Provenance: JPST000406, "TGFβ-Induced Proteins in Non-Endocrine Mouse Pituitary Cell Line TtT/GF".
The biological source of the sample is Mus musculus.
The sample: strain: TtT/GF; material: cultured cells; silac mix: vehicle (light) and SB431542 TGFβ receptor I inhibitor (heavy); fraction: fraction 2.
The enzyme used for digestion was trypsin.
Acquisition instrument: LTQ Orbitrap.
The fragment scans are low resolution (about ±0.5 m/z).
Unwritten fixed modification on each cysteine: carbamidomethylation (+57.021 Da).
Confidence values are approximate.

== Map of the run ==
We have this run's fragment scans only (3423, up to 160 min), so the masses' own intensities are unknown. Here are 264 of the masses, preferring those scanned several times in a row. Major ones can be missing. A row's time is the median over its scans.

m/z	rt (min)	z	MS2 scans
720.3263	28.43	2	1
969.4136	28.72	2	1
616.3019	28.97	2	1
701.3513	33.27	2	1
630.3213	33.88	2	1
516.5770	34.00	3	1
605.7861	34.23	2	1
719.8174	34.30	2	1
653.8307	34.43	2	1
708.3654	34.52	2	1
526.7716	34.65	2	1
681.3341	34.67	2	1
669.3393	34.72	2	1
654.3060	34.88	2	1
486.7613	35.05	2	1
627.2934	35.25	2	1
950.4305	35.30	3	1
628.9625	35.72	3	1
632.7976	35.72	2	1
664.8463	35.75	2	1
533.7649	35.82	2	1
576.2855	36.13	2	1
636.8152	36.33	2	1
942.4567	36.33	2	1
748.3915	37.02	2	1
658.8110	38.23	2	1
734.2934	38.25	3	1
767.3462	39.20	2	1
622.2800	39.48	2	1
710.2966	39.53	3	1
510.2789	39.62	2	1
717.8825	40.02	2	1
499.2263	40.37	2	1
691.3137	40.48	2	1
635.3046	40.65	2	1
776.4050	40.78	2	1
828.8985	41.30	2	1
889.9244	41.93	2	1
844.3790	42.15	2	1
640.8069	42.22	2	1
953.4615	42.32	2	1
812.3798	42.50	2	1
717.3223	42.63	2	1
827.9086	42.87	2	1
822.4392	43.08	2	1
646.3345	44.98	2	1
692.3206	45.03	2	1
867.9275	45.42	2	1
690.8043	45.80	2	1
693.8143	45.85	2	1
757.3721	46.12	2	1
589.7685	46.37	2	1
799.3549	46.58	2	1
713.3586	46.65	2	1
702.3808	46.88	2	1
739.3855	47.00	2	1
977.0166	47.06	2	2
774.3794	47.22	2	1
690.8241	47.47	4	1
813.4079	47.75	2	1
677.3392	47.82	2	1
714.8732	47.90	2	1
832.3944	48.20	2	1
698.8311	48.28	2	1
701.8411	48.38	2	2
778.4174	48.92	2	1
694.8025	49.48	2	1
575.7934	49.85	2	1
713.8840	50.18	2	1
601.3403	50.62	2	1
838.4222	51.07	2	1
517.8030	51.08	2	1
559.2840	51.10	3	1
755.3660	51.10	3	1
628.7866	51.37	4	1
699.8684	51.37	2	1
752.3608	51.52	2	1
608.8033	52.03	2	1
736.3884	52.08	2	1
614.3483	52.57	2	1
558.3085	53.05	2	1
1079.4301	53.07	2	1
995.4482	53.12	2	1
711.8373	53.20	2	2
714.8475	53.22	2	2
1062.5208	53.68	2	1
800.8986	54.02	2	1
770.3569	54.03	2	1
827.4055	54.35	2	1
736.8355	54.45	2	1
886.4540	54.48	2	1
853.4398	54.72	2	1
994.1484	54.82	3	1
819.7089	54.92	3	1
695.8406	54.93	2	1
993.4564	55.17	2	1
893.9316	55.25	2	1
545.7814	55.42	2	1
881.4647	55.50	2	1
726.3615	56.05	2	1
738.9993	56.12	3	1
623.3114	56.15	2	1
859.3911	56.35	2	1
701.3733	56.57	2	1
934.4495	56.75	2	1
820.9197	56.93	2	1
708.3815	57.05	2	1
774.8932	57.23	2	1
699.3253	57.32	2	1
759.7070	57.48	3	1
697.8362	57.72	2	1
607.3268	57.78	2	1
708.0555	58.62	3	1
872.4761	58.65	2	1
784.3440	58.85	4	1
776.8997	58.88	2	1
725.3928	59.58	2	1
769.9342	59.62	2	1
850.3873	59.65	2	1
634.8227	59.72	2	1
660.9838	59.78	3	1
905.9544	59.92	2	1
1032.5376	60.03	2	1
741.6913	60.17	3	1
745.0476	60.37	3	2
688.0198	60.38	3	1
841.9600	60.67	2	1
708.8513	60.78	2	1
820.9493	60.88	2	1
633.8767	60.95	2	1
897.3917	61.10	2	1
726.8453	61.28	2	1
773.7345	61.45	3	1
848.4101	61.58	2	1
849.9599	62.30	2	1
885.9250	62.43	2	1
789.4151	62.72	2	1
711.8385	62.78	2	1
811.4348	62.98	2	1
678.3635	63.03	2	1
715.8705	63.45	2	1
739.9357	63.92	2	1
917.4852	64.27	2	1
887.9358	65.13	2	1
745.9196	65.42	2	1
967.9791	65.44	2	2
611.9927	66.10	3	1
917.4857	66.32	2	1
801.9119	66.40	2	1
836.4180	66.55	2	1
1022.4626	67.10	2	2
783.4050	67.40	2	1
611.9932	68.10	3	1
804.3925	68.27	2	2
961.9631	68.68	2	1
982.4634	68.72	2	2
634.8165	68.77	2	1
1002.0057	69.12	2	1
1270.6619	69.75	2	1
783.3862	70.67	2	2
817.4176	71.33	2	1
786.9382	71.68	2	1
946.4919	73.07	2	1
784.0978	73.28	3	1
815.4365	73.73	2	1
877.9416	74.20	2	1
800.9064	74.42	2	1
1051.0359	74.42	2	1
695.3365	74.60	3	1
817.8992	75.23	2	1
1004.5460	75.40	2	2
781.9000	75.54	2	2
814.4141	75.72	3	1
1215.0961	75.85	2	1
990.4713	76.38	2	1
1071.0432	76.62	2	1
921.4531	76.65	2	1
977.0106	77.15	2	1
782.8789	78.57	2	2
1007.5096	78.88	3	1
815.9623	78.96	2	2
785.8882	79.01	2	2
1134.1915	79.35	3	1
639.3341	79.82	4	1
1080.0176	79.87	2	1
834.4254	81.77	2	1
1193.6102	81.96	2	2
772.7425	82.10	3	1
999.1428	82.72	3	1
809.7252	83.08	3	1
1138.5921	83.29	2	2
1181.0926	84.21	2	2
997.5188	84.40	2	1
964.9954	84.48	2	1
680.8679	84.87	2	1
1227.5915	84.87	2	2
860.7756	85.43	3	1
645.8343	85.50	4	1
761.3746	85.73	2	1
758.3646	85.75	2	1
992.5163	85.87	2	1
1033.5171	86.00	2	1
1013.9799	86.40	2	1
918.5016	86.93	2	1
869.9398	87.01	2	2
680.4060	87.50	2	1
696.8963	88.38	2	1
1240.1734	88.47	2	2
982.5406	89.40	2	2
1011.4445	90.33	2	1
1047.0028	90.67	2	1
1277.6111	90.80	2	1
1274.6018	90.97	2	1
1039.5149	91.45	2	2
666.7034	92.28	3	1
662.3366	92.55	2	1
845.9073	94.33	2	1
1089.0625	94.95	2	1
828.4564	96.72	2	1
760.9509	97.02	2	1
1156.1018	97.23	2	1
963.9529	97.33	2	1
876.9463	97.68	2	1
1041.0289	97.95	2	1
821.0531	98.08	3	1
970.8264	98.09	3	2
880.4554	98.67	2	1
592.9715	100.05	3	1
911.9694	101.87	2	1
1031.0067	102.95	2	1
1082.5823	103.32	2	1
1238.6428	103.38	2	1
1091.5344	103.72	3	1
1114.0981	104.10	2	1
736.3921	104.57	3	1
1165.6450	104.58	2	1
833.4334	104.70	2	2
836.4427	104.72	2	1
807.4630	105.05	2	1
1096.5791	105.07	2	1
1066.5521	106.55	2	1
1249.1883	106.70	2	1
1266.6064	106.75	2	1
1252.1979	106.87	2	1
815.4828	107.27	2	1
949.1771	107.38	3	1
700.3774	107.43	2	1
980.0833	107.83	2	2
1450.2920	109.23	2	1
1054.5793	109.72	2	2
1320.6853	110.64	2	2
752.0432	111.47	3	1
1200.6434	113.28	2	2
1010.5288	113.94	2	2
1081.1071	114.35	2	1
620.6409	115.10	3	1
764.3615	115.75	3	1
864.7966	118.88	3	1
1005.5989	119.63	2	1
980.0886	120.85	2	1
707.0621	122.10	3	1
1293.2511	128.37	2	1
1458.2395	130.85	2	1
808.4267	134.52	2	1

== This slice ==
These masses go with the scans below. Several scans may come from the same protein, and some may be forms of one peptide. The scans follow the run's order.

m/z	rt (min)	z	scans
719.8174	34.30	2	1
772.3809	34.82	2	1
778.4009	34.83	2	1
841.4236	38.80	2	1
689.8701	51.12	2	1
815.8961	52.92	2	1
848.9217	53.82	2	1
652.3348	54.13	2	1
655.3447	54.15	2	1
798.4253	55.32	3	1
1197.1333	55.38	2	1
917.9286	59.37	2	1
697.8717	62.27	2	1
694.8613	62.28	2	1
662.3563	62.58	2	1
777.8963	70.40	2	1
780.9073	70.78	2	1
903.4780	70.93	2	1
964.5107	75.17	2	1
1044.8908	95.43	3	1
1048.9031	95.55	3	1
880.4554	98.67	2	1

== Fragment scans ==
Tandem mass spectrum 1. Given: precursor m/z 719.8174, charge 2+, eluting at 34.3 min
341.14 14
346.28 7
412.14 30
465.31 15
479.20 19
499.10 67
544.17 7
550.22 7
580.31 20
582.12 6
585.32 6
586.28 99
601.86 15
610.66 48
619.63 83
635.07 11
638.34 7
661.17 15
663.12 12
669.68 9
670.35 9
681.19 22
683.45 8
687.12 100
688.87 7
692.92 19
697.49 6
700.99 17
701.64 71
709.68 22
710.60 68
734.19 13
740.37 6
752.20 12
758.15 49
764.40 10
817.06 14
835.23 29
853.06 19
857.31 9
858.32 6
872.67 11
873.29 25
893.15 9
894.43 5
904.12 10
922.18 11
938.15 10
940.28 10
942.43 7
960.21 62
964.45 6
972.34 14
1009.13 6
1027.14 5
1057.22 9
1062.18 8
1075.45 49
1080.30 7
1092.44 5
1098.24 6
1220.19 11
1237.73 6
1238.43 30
Best hit: VTYDSDATSSACR(+6)
Confidence in the match: very high
Other candidates: n/a
Source protein: Leptin receptor gene-related protein (Leprot, O89013)
Peaks accounted for:
341.14: y2
346.28: b3-18
412.14: y3
479.20: b4
499.10: y4
586.28: y5
619.63: y11(2+)
663.12: b6-18
670.35: y12(2+) or y6-17
681.19: b6
687.12: y6
710.60: parent-18(2+)
734.19: b7-18
740.37: y7-18
752.20: b7
758.15: y7
835.23: b8-18
873.29: y8
922.18: b9-18
940.28: b9
942.43: y9-18
960.21: y9
1009.13: b10-18
1075.45: y10
1080.30: b11-18
1098.24: b11
1238.43: y11

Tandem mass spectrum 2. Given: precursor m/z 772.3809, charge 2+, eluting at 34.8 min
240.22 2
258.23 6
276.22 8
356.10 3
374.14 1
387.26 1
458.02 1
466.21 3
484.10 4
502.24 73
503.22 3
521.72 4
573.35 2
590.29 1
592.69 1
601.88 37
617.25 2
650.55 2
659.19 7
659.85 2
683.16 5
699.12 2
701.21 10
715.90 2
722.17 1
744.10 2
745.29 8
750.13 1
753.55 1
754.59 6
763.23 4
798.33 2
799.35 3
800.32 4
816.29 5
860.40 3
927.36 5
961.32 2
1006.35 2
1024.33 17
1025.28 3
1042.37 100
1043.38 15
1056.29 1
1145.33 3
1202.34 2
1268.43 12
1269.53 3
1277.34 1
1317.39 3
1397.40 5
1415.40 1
Best hit: LLDGPSTDKDPEEK
Confidence in the match: very high
Other candidates: n/a
Source protein: Transcription elongation factor A protein 1 (Tcea1, P10711)
Peaks accounted for:
258.23: y2-18
276.22: y2
484.10: y4-18
502.24: y4
503.22: y4+i
521.72: b10(2+)
601.88: y11(2+)
617.25: y5
659.19: y12(2+)
745.29: y6
763.23: parent-18(2+)
799.35: b8
860.40: y7
927.36: b9
1024.33: b10-18
1042.37: b10
1043.38: b10+i
1145.33: y10
1202.34: y11
1268.43: b12
1269.53: b12+i
1317.39: y12
1397.40: b13

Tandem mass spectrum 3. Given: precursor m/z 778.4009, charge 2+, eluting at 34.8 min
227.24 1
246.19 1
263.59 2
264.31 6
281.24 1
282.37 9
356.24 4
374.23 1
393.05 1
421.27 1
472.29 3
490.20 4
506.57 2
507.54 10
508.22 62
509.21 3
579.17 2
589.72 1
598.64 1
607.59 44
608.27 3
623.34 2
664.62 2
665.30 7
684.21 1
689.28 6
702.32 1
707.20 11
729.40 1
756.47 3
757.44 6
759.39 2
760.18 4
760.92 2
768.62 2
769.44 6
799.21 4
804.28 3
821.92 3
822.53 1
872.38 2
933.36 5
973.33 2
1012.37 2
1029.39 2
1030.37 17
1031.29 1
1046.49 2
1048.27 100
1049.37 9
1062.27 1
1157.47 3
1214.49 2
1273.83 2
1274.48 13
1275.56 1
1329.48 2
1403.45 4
Compared with scan 2, this peptide measures about 12.04 Da heavier. Shared peaks include that scan's b8. Moved by the same mass, divided by the ion's charge: that scan's y6 to 757.44, y10 to 1157.47, y11 to 1214.49, y11(2+) to 607.59, y12 to 1329.48.
Best hit: LLDGPSTDK(+6)DPEEK(+6)
Confidence in the match: very high
Other candidates: n/a
Source protein: Transcription elongation factor A protein 1 (Tcea1, P10711)
Peaks accounted for:
282.37: y2
490.20: y4-18
508.22: y4
509.21: y4+i
607.59: y11(2+)
665.30: y12(2+)
684.21: b7
757.44: y6
769.44: parent-18(2+)
799.21: b8
933.36: b9
1030.37: b10-18
1048.27: b10
1049.37: b10+i
1157.47: y10
1214.49: y11
1274.48: b12
1275.56: b12+i
1329.48: y12
1403.45: b13

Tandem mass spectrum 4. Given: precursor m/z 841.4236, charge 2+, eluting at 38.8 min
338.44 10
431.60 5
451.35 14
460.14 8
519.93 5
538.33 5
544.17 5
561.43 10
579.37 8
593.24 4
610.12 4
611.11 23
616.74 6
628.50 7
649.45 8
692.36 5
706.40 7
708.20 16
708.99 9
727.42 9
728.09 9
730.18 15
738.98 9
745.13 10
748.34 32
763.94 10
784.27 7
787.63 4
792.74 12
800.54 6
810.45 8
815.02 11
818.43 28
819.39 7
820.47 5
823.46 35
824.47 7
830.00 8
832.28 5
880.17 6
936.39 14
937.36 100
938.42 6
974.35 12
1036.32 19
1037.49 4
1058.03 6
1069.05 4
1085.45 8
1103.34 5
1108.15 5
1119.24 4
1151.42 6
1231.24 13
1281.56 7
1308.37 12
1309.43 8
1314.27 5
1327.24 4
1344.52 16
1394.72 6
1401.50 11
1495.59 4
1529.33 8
Best hit: SVTNEDVTQEQLGGAK(+6)
Confidence in the match: very high
Other candidates: n/a
Source protein: Propionyl-CoA carboxylase beta chain, mitochondrial (Pccb, Q99MN9)
Peaks accounted for:
451.35: y5
460.14: y9-18(2+)
579.37: y6
708.20: y7
728.09: b7-17
745.13: b7
748.34: y14(2+)
832.28: parent-18(2+)
937.36: y9
938.42: y9+i
974.35: b9
1036.32: y10
1037.49: y10+i
1085.45: b10-18
1103.34: b10
1151.42: y11
1231.24: b11
1344.52: b12
1394.72: y13
1401.50: b13
1495.59: y14

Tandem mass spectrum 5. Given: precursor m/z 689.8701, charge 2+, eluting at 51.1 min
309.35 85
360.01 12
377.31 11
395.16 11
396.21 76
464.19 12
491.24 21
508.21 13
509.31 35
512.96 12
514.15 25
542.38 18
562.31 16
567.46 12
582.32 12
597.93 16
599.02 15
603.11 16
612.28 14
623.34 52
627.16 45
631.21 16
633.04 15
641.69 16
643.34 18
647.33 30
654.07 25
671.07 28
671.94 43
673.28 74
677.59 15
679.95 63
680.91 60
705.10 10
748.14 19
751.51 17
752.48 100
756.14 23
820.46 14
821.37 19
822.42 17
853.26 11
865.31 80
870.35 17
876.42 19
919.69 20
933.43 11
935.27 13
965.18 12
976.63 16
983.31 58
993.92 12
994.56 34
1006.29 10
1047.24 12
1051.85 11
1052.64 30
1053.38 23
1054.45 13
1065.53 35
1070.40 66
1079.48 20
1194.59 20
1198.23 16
Best hit: IAEAEIENLSGAR(+6)
Confidence in the match: very high
Other candidates: n/a
Source protein: Deubiquitinase OTUD6B (Otud6b, Q8K2H2)
Peaks accounted for:
309.35: y3
396.21: y4
491.24: y5-18
509.31: y5
514.15: b5
597.93: y11(2+)
623.34: y6
627.16: b6
752.48: y7
865.31: y8
870.35: b8
983.31: b9
994.56: y9
1065.53: y10
1070.40: b10
1194.59: y11

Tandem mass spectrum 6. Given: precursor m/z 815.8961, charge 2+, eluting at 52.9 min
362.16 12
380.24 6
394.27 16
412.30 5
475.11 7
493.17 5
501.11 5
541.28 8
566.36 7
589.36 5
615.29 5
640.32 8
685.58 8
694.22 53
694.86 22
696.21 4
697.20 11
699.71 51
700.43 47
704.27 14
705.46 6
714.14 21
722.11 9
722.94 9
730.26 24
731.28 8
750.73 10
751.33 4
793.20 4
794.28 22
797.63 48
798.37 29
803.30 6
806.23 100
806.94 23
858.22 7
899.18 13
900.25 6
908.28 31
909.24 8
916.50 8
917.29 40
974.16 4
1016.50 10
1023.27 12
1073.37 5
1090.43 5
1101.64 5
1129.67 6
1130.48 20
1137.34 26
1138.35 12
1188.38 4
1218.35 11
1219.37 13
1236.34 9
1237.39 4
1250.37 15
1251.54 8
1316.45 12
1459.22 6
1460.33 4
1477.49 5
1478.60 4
Best hit: ADQWNVNYVETSAK(+6)
Confidence in the match: very high
Other candidates: n/a
Source protein: Ras-related protein Ral-A (Rala, P63321)
Peaks accounted for:
412.30: y4
501.11: b4
541.28: y5
640.32: y6
696.21: b6-18
697.20: b6-17
714.14: b6
722.94: y12(2+)
803.30: y7
806.94: parent-18(2+)
917.29: y8
974.16: b8-17
1016.50: y9
1073.37: b9-17
1090.43: b9
1130.48: y10
1219.37: b10
1316.45: y11

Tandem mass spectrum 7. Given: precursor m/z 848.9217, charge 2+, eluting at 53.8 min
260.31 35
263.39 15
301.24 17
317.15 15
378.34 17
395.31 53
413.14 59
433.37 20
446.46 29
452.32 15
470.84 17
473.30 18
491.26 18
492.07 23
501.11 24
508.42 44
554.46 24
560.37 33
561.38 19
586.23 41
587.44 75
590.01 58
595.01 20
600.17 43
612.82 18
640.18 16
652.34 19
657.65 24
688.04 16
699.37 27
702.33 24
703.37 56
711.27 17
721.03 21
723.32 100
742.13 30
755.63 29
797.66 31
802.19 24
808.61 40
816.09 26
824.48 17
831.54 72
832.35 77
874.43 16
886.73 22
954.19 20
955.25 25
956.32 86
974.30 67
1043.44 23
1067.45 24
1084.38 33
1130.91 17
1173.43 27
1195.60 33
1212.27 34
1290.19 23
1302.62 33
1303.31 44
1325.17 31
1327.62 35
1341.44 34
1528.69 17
Best hit: GDGAALQEMTSQINQK(+6)
Confidence in the match: very high
Other candidates: n/a
Source protein: Pre-rRNA-processing protein TSR2 homolog (Tsr2, Q8C8T8)
Peaks accounted for:
301.24: b4
395.31: y3
491.26: y4-17
508.42: y4
595.01: b7-18
723.32: y6
742.13: b8
824.48: y7
955.25: y8
956.32: b10-18
974.30: b10
1043.44: b11-18
1067.45: y9-17
1084.38: y9
1212.27: y10
1302.62: b13

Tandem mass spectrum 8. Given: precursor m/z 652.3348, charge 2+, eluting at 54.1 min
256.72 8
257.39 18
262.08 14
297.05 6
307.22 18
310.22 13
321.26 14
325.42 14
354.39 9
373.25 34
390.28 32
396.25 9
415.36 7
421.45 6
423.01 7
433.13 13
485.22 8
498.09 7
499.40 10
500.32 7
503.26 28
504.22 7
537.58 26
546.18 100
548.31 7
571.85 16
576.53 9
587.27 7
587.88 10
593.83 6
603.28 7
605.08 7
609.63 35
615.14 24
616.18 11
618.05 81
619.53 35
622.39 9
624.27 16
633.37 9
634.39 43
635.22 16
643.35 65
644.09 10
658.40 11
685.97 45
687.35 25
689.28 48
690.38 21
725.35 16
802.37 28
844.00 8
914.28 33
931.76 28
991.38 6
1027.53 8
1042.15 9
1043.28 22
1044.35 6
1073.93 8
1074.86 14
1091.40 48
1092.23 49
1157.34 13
Best hit: VLCELADLQDK
Confidence in the match: very high
Other candidates: n/a
Source protein: T-complex protein 1 subunit alpha (Tcp1, P11983)
Peaks accounted for:
262.08: y2
373.25: b3
390.28: y3
503.26: y4
504.22: y4+i
546.18: y9(2+)
587.27: a5
593.83: y10-18(2+)
615.14: b5
616.18: b5+i
618.05: y5
643.35: parent-18(2+)
644.09: parent-17(2+)
689.28: y6
690.38: y6+i
802.37: y7
914.28: b8
1091.40: y9
1157.34: b10

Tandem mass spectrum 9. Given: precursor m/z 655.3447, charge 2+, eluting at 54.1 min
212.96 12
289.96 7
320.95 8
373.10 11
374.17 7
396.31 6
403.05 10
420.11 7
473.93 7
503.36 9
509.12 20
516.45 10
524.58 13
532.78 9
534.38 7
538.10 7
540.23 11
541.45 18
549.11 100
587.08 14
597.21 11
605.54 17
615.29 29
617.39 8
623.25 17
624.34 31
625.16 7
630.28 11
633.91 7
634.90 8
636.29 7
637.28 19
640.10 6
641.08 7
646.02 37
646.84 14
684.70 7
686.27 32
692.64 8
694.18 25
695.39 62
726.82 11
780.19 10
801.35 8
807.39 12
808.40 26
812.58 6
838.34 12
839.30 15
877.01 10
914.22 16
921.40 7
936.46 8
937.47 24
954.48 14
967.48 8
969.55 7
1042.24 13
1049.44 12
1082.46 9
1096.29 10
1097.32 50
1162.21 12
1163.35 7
Compared with scan 8, this peptide measures about 6.02 Da heavier. The peaks in common include that scan's b3, b5 and b8. Moved by the same mass: scan 8's y4 to 509.12, y5 to 624.34, y6 to 695.39, y7 to 808.40, y9 to 1097.32.
Best hit: VLCELADLQDK(+6)
Confidence in the match: very high
Other candidates: n/a
Source protein: T-complex protein 1 subunit alpha (Tcp1, P11983)
Peaks accounted for:
212.96: b2
373.10: b3
509.12: y4
549.11: y9(2+)
597.21: b5-18
615.29: b5
624.34: y5
625.16: y5+i
646.02: parent-18(2+)
686.27: b6
695.39: y6
801.35: b7
808.40: y7
914.22: b8
937.47: y8
1097.32: y9

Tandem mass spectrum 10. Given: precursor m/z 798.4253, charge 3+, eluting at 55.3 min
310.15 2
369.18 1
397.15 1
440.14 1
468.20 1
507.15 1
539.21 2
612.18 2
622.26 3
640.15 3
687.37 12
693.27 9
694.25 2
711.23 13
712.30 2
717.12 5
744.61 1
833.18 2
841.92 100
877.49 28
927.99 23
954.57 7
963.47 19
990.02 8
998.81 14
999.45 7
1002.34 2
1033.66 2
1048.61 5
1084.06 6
Best hit: LLAVAATAPPDAPNR(+6)EEVFDER(+6)
Confidence in the match: high
Other candidates: n/a
Source protein: Vinculin (Vcl, Q64727)
Peaks accounted for:
397.15: b4
468.20: b5
539.21: b6
622.26: b7-18
640.15: b7
687.37: y11(2+)
693.27: b8-18
694.25: b8-18+i
711.23: b8
712.30: b8+i
841.92: y14(2+)
877.49: y15(2+)
927.99: y16(2+)
954.57: y17-18(2+)
963.47: y17(2+)
990.02: y18-18(2+)
998.81: y18(2+)
1048.61: y19(2+)
1084.06: y20(2+)

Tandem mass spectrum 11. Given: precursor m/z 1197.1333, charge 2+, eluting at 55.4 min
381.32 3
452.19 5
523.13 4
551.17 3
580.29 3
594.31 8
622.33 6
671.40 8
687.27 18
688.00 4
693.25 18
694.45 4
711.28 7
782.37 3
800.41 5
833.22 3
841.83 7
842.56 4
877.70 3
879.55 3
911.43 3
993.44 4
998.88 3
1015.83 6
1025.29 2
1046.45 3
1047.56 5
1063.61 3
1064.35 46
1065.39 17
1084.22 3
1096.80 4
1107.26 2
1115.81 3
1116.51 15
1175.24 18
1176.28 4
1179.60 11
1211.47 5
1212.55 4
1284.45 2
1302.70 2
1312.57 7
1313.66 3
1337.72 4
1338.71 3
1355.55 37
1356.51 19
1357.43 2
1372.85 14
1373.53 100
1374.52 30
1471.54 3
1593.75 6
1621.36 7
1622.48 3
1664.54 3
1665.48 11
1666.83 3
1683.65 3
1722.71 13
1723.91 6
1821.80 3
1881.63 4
The same neutral mass as scan 10, in a different charge state and at about the same time. The peaks in common include scan 10's b8, y11(2+), y14(2+), y18(2+) and y20(2+).
Best hit: LLAVAATAPPDAPNR(+6)EEVFDER(+6)
Confidence in the match: high
Other candidates: n/a
Source protein: Vinculin (Vcl, Q64727)
Peaks accounted for:
622.33: b7-18
671.40: y5
687.27: y11(2+)
693.25: b8-18
694.45: b8-18+i
711.28: b8
782.37: y6-18
800.41: y6
841.83: y14(2+)
998.88: y18(2+)
1084.22: y20(2+)
1355.55: y11-18
1356.51: y11-18+i
1373.53: y11
1374.52: y11+i
1471.54: y12-17
1593.75: b16
1665.48: y14-17
1722.71: b17
1821.80: b18

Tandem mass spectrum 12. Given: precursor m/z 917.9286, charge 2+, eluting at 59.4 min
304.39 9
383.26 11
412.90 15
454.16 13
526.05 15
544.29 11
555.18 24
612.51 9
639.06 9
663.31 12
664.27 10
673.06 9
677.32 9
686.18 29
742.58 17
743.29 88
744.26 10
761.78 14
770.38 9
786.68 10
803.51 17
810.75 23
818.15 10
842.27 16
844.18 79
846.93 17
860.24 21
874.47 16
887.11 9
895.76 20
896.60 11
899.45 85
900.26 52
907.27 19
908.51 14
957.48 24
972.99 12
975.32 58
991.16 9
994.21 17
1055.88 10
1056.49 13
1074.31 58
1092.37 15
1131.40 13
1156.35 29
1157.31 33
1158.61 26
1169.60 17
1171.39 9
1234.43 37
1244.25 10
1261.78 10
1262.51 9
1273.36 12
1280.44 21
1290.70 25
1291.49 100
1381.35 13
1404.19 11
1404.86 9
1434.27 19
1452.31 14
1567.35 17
Best hit: ITESIGCVMTGMTADSR(+6)
Confidence in the match: very high
Other candidates: n/a
Source protein: Proteasome subunit alpha type-6 (Psma6, Q9QUM9)
Peaks accounted for:
454.16: y4
544.29: b5
555.18: y5
686.18: y6
743.29: y7
744.26: y7+i
810.75: y15(2+)
842.27: b8-18
844.18: y8
860.24: b8
975.32: y9
1074.31: y10
1092.37: b10
1131.40: b11-18
1234.43: y11
1262.51: b12-18
1280.44: b12
1291.49: y12

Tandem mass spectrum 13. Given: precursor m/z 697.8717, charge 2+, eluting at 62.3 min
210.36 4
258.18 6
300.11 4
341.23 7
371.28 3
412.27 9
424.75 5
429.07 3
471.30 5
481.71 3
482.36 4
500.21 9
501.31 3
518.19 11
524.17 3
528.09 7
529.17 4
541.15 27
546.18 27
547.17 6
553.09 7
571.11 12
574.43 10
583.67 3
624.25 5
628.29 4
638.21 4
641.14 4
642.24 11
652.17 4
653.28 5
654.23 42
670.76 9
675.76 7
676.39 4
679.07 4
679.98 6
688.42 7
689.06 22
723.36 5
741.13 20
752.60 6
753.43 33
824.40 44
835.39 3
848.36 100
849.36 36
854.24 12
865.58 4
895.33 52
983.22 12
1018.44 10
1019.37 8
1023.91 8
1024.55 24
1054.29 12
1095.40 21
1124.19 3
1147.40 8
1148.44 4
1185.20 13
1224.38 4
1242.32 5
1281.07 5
Best hit: IGEAEAAVIEAMGK(+6)
Confidence in the match: very high
Other candidates: n/a
Source protein: Flotillin-2 (Flot2, Q60634)
Peaks accounted for:
300.11: b3
341.23: y3
412.27: y4
500.21: b5
501.31: b5+i
524.17: y5-17
541.15: y5
553.09: b6-18
571.11: b6
624.25: b7-18
641.14: y13(2+)
642.24: b7
654.23: y6
689.06: parent-18(2+)
723.36: b8-18
741.13: b8
753.43: y7
824.40: y8
854.24: b9
895.33: y9
983.22: b10
1024.55: y10
1054.29: b11
1095.40: y11
1185.20: b12
1242.32: b13

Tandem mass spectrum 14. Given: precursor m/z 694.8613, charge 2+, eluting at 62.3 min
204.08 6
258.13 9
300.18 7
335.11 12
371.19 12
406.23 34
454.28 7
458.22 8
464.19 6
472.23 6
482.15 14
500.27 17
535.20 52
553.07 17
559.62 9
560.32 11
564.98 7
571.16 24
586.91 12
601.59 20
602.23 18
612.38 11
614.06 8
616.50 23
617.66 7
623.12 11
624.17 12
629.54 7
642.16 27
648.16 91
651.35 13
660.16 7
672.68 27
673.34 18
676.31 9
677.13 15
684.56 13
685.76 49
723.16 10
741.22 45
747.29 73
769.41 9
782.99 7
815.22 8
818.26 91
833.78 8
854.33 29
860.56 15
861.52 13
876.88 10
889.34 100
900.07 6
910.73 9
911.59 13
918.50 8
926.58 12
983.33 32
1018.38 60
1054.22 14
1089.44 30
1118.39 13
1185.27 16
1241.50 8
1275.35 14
Against scan 13, this peptide measures about 6.02 Da lighter. Recurring here: scan 13's b3, b6, b7, b8, b9 and b10. Moved by the same mass: scan 13's y3 to 335.11, y4 to 406.23, y5 to 535.20, y6 to 648.16, y7 to 747.29.
Best hit: IGEAEAAVIEAMGK
Confidence in the match: very high
Other candidates: n/a
Source protein: Flotillin-2 (Flot2, Q60634)
Peaks accounted for:
204.08: y2
300.18: b3
335.11: y3
371.19: b4
406.23: y4
472.23: a5
482.15: b5-18
535.20: y5
553.07: b6-18
571.16: b6
624.17: b7-18
642.16: b7
648.16: y6
685.76: parent-18(2+)
723.16: b8-18
741.22: b8
747.29: y7
818.26: y8
854.33: b9
889.34: y9
983.33: b10
1018.38: y10
1089.44: y11

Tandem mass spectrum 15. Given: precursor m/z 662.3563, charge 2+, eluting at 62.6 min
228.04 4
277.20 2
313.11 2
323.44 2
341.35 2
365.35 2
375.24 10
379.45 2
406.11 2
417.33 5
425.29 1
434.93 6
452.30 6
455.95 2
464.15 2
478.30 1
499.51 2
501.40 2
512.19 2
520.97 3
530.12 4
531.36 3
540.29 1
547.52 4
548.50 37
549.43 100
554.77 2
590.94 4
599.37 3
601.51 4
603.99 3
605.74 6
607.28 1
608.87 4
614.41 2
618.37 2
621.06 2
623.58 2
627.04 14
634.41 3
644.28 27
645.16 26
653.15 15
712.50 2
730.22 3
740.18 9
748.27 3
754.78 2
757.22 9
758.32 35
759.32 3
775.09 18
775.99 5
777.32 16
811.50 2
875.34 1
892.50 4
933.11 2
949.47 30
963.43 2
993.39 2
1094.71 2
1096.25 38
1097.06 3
Best hit: LNFGDDIPSALR(+6)
Confidence in the match: very high
Other candidates: n/a
Source protein: E3 ubiquitin-protein ligase CHIP (Stub1, Q9WUD1)
Peaks accounted for:
228.04: b2
375.24: b3
452.30: y4
530.12: b5-17
548.50: y10(2+)
549.43: y5
605.74: y11(2+)
644.28: b6-18
653.15: parent-18(2+)
757.22: b7-18
758.32: b7-17
775.09: b7
775.99: b7+i
777.32: y7
892.50: y8
949.47: y9
1096.25: y10
1097.06: y10+i

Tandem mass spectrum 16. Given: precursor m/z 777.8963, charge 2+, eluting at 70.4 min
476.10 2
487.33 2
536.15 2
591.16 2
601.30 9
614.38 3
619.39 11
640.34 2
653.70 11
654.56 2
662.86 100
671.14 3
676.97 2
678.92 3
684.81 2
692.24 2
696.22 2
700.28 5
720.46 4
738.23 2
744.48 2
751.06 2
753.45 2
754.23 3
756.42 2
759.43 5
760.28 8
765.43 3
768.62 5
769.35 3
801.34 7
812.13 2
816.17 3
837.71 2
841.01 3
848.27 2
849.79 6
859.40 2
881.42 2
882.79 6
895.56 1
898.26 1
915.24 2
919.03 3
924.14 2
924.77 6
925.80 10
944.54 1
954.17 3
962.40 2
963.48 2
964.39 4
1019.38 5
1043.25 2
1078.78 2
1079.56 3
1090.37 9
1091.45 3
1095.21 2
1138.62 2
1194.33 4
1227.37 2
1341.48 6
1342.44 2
Best hit: VNFDDYTVNLGGLK
Confidence in the match: very high
Other candidates: n/a
Source protein: Glutamine--fructose-6-phosphate aminotransferase [isomerizing] 1 (Gfpt1, P47856)
Peaks accounted for:
476.10: b4
487.33: y5
601.30: y6
700.28: y7
754.23: b6
801.34: y8
954.17: b8
964.39: y9
1079.56: y10
1194.33: y11
1341.48: y12
1342.44: y12+i

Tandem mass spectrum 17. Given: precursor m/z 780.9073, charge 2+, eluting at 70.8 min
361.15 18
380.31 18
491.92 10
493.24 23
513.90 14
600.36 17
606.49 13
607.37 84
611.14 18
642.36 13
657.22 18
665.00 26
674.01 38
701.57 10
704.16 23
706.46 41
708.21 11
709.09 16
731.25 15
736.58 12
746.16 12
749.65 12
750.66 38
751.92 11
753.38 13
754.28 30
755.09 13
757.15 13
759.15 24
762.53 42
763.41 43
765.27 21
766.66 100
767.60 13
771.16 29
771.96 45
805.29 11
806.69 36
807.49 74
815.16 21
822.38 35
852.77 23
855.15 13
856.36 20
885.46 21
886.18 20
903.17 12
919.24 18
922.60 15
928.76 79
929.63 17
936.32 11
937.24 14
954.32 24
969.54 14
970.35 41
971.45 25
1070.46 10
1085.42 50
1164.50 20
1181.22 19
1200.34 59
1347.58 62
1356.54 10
Compared with scan 16, the neutral mass is about 6.02 Da heavier. The peaks in common include that scan's b6 and b8. Shifted by that mass: scan 16's y5 to 493.24, y6 to 607.37, y7 to 706.46, y8 to 807.49, y9 to 970.35.
Best hit: VNFDDYTVNLGGLK(+6)
Confidence in the match: very high
Other candidates: n/a
Source protein: Glutamine--fructose-6-phosphate aminotransferase [isomerizing] 1 (Gfpt1, P47856)
Peaks accounted for:
361.15: b3
380.31: y4
493.24: y5
607.37: y6
706.46: y7
731.25: y13(2+)
754.28: b6
755.09: b6+i
771.96: parent-18(2+)
807.49: y8
855.15: b7
936.32: b8-18
937.24: b8-17
954.32: b8
970.35: y9
971.45: y9+i
1085.42: y10
1164.50: b10-17
1200.34: y11
1347.58: y12

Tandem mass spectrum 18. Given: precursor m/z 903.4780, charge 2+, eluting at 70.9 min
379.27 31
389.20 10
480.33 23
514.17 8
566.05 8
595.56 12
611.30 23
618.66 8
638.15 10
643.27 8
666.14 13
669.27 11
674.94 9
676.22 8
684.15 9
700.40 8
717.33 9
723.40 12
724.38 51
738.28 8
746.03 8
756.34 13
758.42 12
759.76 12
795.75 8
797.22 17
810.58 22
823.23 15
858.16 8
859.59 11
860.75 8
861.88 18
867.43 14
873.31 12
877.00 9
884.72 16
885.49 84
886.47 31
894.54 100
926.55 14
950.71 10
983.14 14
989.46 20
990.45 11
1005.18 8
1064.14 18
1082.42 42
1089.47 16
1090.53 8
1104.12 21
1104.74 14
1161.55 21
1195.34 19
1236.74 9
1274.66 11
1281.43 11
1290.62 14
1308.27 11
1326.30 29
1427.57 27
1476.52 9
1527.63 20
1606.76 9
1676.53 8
Best hit: SLEEGEGPIAVIMTPTR(+6)
Confidence in the match: very high
Other candidates: n/a
Source protein: Probable ATP-dependent RNA helicase DDX46 (Ddx46, Q569Z5)
Peaks accounted for:
379.27: y3
480.33: y4
611.30: y5
684.15: b7-18
724.38: y6
823.23: y7
989.46: y9-18
990.45: y9-18+i
1082.42: b11
1104.74: y10
1161.55: y11
1195.34: b12
1290.62: y12
1427.57: b14
1476.52: y14

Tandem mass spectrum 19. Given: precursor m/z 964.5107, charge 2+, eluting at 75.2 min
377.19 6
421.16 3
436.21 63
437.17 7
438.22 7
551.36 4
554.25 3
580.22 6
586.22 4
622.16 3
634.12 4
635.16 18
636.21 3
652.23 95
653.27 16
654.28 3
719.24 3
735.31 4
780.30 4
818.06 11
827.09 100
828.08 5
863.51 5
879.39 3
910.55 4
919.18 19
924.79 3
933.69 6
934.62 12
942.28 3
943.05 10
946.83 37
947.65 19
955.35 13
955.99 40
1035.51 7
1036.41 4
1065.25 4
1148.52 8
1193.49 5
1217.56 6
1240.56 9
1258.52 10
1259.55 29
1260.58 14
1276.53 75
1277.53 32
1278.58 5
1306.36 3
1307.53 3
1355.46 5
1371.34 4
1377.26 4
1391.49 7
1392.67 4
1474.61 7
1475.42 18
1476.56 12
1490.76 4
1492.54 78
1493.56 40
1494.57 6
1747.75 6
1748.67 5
Best hit: CDR(+6)VDQLTAQLADLAAR(+6)
Confidence in the match: very high
Other candidates: n/a
Source protein: Vinculin (Vcl, Q64727)
Peaks accounted for:
421.16: b3-17
436.21: y4
437.17: y4+i
438.22: b3
551.36: y5
622.16: y6
634.12: b5-18
635.16: b5-17
636.21: b5-17+i
652.23: b5
653.27: b5+i
735.31: y7
780.30: b6
818.06: y15-18(2+)
827.09: y15(2+)
863.51: y8
934.62: y9
955.35: parent-18(2+)
1035.51: y10
1036.41: y10+i
1065.25: b9
1148.52: y11
1193.49: b10
1258.52: y12-18
1259.55: y12-17
1260.58: y12-17+i
1276.53: y12
1277.53: y12+i
1306.36: b11
1307.53: b11+i
1391.49: y13
1392.67: y13+i
1474.61: b13-18
1475.42: b13-17
1476.56: b13-17+i
1490.76: y14
1492.54: b13
1493.56: b13+i
1747.75: b16
1748.67: b16+i

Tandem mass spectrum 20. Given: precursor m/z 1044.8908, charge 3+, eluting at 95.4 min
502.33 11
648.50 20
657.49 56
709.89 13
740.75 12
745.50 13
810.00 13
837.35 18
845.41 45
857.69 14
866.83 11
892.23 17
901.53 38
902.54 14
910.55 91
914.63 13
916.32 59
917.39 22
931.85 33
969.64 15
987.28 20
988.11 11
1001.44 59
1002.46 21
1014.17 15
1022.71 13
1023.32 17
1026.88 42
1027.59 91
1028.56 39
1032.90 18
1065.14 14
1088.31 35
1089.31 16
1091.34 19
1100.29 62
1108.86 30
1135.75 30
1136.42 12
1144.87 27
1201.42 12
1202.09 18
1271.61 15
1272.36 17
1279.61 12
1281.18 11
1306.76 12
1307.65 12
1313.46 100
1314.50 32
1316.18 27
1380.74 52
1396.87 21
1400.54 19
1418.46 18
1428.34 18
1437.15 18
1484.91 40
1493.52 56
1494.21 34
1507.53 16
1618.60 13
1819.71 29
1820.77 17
Best hit: LLIPERDPLEEIAENSPQTAANSAAELLK
Confidence in the match: very high
Other candidates: n/a
Source protein: Tensin-3 (Tns3, Q5SSZ5)
Peaks accounted for:
502.33: y4
657.49: y13(2+)
709.89: b12(2+)
745.50: b13(2+)
810.00: b14(2+)
837.35: b7
845.41: y8
857.69: y17(2+) or b15-18(2+)
866.83: b15(2+)
901.53: b16-18(2+)
910.55: b16(2+)
914.63: y18(2+)
916.32: y9
917.39: y9+i
931.85: y26(3+)
987.28: y10
988.11: y10+i
1023.32: b18(2+)
1088.31: y11
1089.31: y11+i
1100.29: y21(2+)
1108.86: b20(2+)
1144.87: b21(2+)
1201.42: b22(2+)
1271.61: b24-18(2+)
1313.46: y13
1314.50: y13+i
1316.18: b25(2+)
1380.74: b26(2+)
1396.87: y26(2+)
1400.54: y14
1418.46: b12
1437.15: b27(2+)
1493.52: b28(2+)
1618.60: b14
1819.71: b16
1820.77: b16+i

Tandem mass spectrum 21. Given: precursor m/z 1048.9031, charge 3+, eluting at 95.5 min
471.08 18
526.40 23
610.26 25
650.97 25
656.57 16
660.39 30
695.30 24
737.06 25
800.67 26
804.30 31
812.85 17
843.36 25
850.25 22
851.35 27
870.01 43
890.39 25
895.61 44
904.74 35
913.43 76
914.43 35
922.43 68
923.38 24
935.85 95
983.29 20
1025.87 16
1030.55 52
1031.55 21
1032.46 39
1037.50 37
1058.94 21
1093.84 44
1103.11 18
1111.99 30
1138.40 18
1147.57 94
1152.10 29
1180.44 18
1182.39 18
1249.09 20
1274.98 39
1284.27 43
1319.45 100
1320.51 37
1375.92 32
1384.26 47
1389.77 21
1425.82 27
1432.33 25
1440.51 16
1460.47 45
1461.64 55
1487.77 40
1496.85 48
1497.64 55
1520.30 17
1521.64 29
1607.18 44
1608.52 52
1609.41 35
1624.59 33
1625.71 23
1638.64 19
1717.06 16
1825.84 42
Best hit: LLIPER(+6)DPLEEIAENSPQTAANSAAELLK(+6)
Confidence in the match: high
Other candidates: n/a
Source protein: Tensin-3 (Tns3, Q5SSZ5)
Peaks accounted for:
471.08: b8(2+)
656.57: b11(2+)
660.39: y13(2+)
695.30: y14-17(2+) or y14-18(2+)
812.85: b14(2+)
843.36: b7
851.35: y8
870.01: b15(2+)
913.43: b16(2+)
922.43: y9
923.38: y9+i
935.85: y26(3+)
1025.87: b18(2+)
1103.11: y21(2+) or b20-18(2+)
1111.99: b20(2+)
1147.57: b21(2+)
1182.39: b10
1319.45: y13 or b25(2+)
1440.51: b27(2+)
1487.77: b28-18(2+)
1496.85: b28(2+)
1825.84: b16

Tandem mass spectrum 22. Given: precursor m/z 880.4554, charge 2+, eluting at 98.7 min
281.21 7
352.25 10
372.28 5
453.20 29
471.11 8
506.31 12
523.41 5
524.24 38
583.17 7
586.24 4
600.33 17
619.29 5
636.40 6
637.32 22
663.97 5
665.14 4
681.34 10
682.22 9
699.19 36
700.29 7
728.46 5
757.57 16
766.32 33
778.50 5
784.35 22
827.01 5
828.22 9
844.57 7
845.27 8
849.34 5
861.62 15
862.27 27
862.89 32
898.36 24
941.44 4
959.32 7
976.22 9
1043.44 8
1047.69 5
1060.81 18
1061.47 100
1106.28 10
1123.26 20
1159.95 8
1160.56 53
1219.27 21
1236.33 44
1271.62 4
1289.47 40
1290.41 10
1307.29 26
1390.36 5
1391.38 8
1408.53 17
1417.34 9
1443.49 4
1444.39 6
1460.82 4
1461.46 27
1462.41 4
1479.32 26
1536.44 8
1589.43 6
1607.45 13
Best hit: DINQEVYNFLATAGAK(+6)
Confidence in the match: very high
Other candidates: n/a
Source protein: Aconitate hydratase, mitochondrial (Aco2, Q99KI0)
Peaks accounted for:
281.21: y3
352.25: y4
453.20: y5
471.11: b4
506.31: y6-18
524.24: y6
583.17: b5-17
600.33: b5
619.29: y7-18
636.40: y12-18(2+)
637.32: y7
681.34: b6-18
699.19: b6
700.29: b6+i
766.32: y14(2+)
784.35: y8
845.27: b7-17
862.27: b7
898.36: y9
959.32: b8-17
976.22: b8
1043.44: y10-18
1061.47: y10
1106.28: b9-17
1123.26: b9
1160.56: y11
1236.33: b10
1271.62: y12-18
1289.47: y12
1290.41: y12+i
1307.29: b11
1390.36: b12-18
1391.38: b12-17
1408.53: b12
1417.34: y13
1461.46: b13-18
1536.44: b14
1607.45: b15

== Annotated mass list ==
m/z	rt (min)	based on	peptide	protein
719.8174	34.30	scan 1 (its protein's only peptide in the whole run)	VTYDSDATSSACR(+6)	Leprot (rests on one peptide)
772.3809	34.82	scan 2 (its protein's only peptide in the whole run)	LLDGPSTDKDPEEK	Tcea1 (rests on one peptide)
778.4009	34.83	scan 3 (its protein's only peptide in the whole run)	LLDGPSTDK(+6)DPEEK(+6)	Tcea1 (rests on one peptide)
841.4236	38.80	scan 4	SVTNEDVTQEQLGGAK(+6)	Pccb
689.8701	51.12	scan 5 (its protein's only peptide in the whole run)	IAEAEIENLSGAR(+6)	Otud6b (rests on one peptide)
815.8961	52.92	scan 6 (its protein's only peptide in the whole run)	ADQWNVNYVETSAK(+6)	Rala (rests on one peptide)
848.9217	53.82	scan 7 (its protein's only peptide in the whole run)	GDGAALQEMTSQINQK(+6)	Tsr2 (rests on one peptide)
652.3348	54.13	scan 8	VLCELADLQDK	Tcp1
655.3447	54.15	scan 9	VLCELADLQDK(+6)	Tcp1
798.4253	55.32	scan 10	LLAVAATAPPDAPNR(+6)EEVFDER(+6)	Vcl
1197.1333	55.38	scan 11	LLAVAATAPPDAPNR(+6)EEVFDER(+6)	Vcl
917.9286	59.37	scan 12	ITESIGCVMTGMTADSR(+6)	Psma6
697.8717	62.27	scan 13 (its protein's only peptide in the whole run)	IGEAEAAVIEAMGK(+6)	Flot2 (rests on one peptide)
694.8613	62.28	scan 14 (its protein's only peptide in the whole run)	IGEAEAAVIEAMGK	Flot2 (rests on one peptide)
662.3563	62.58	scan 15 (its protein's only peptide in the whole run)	LNFGDDIPSALR(+6)	Stub1 (rests on one peptide)
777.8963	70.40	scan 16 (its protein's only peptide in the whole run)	VNFDDYTVNLGGLK	Gfpt1 (rests on one peptide)
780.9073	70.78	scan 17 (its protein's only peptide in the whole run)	VNFDDYTVNLGGLK(+6)	Gfpt1 (rests on one peptide)
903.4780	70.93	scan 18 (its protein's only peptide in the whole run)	SLEEGEGPIAVIMTPTR(+6)	Ddx46 (rests on one peptide)
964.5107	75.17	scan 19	CDR(+6)VDQLTAQLADLAAR(+6)	Vcl
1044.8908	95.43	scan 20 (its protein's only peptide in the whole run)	LLIPERDPLEEIAENSPQTAANSAAELLK	Tns3 (rests on one peptide)
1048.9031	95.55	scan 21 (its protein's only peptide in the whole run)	LLIPER(+6)DPLEEIAENSPQTAANSAAELLK(+6)	Tns3 (rests on one peptide)
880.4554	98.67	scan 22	DINQEVYNFLATAGAK(+6)	Aco2

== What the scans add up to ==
- Scans 10, 11 and 19: 2 peptides of Vinculin (Vcl, Q64727). These scans cover residues 545-561 and 608-629 of its 1066 residues.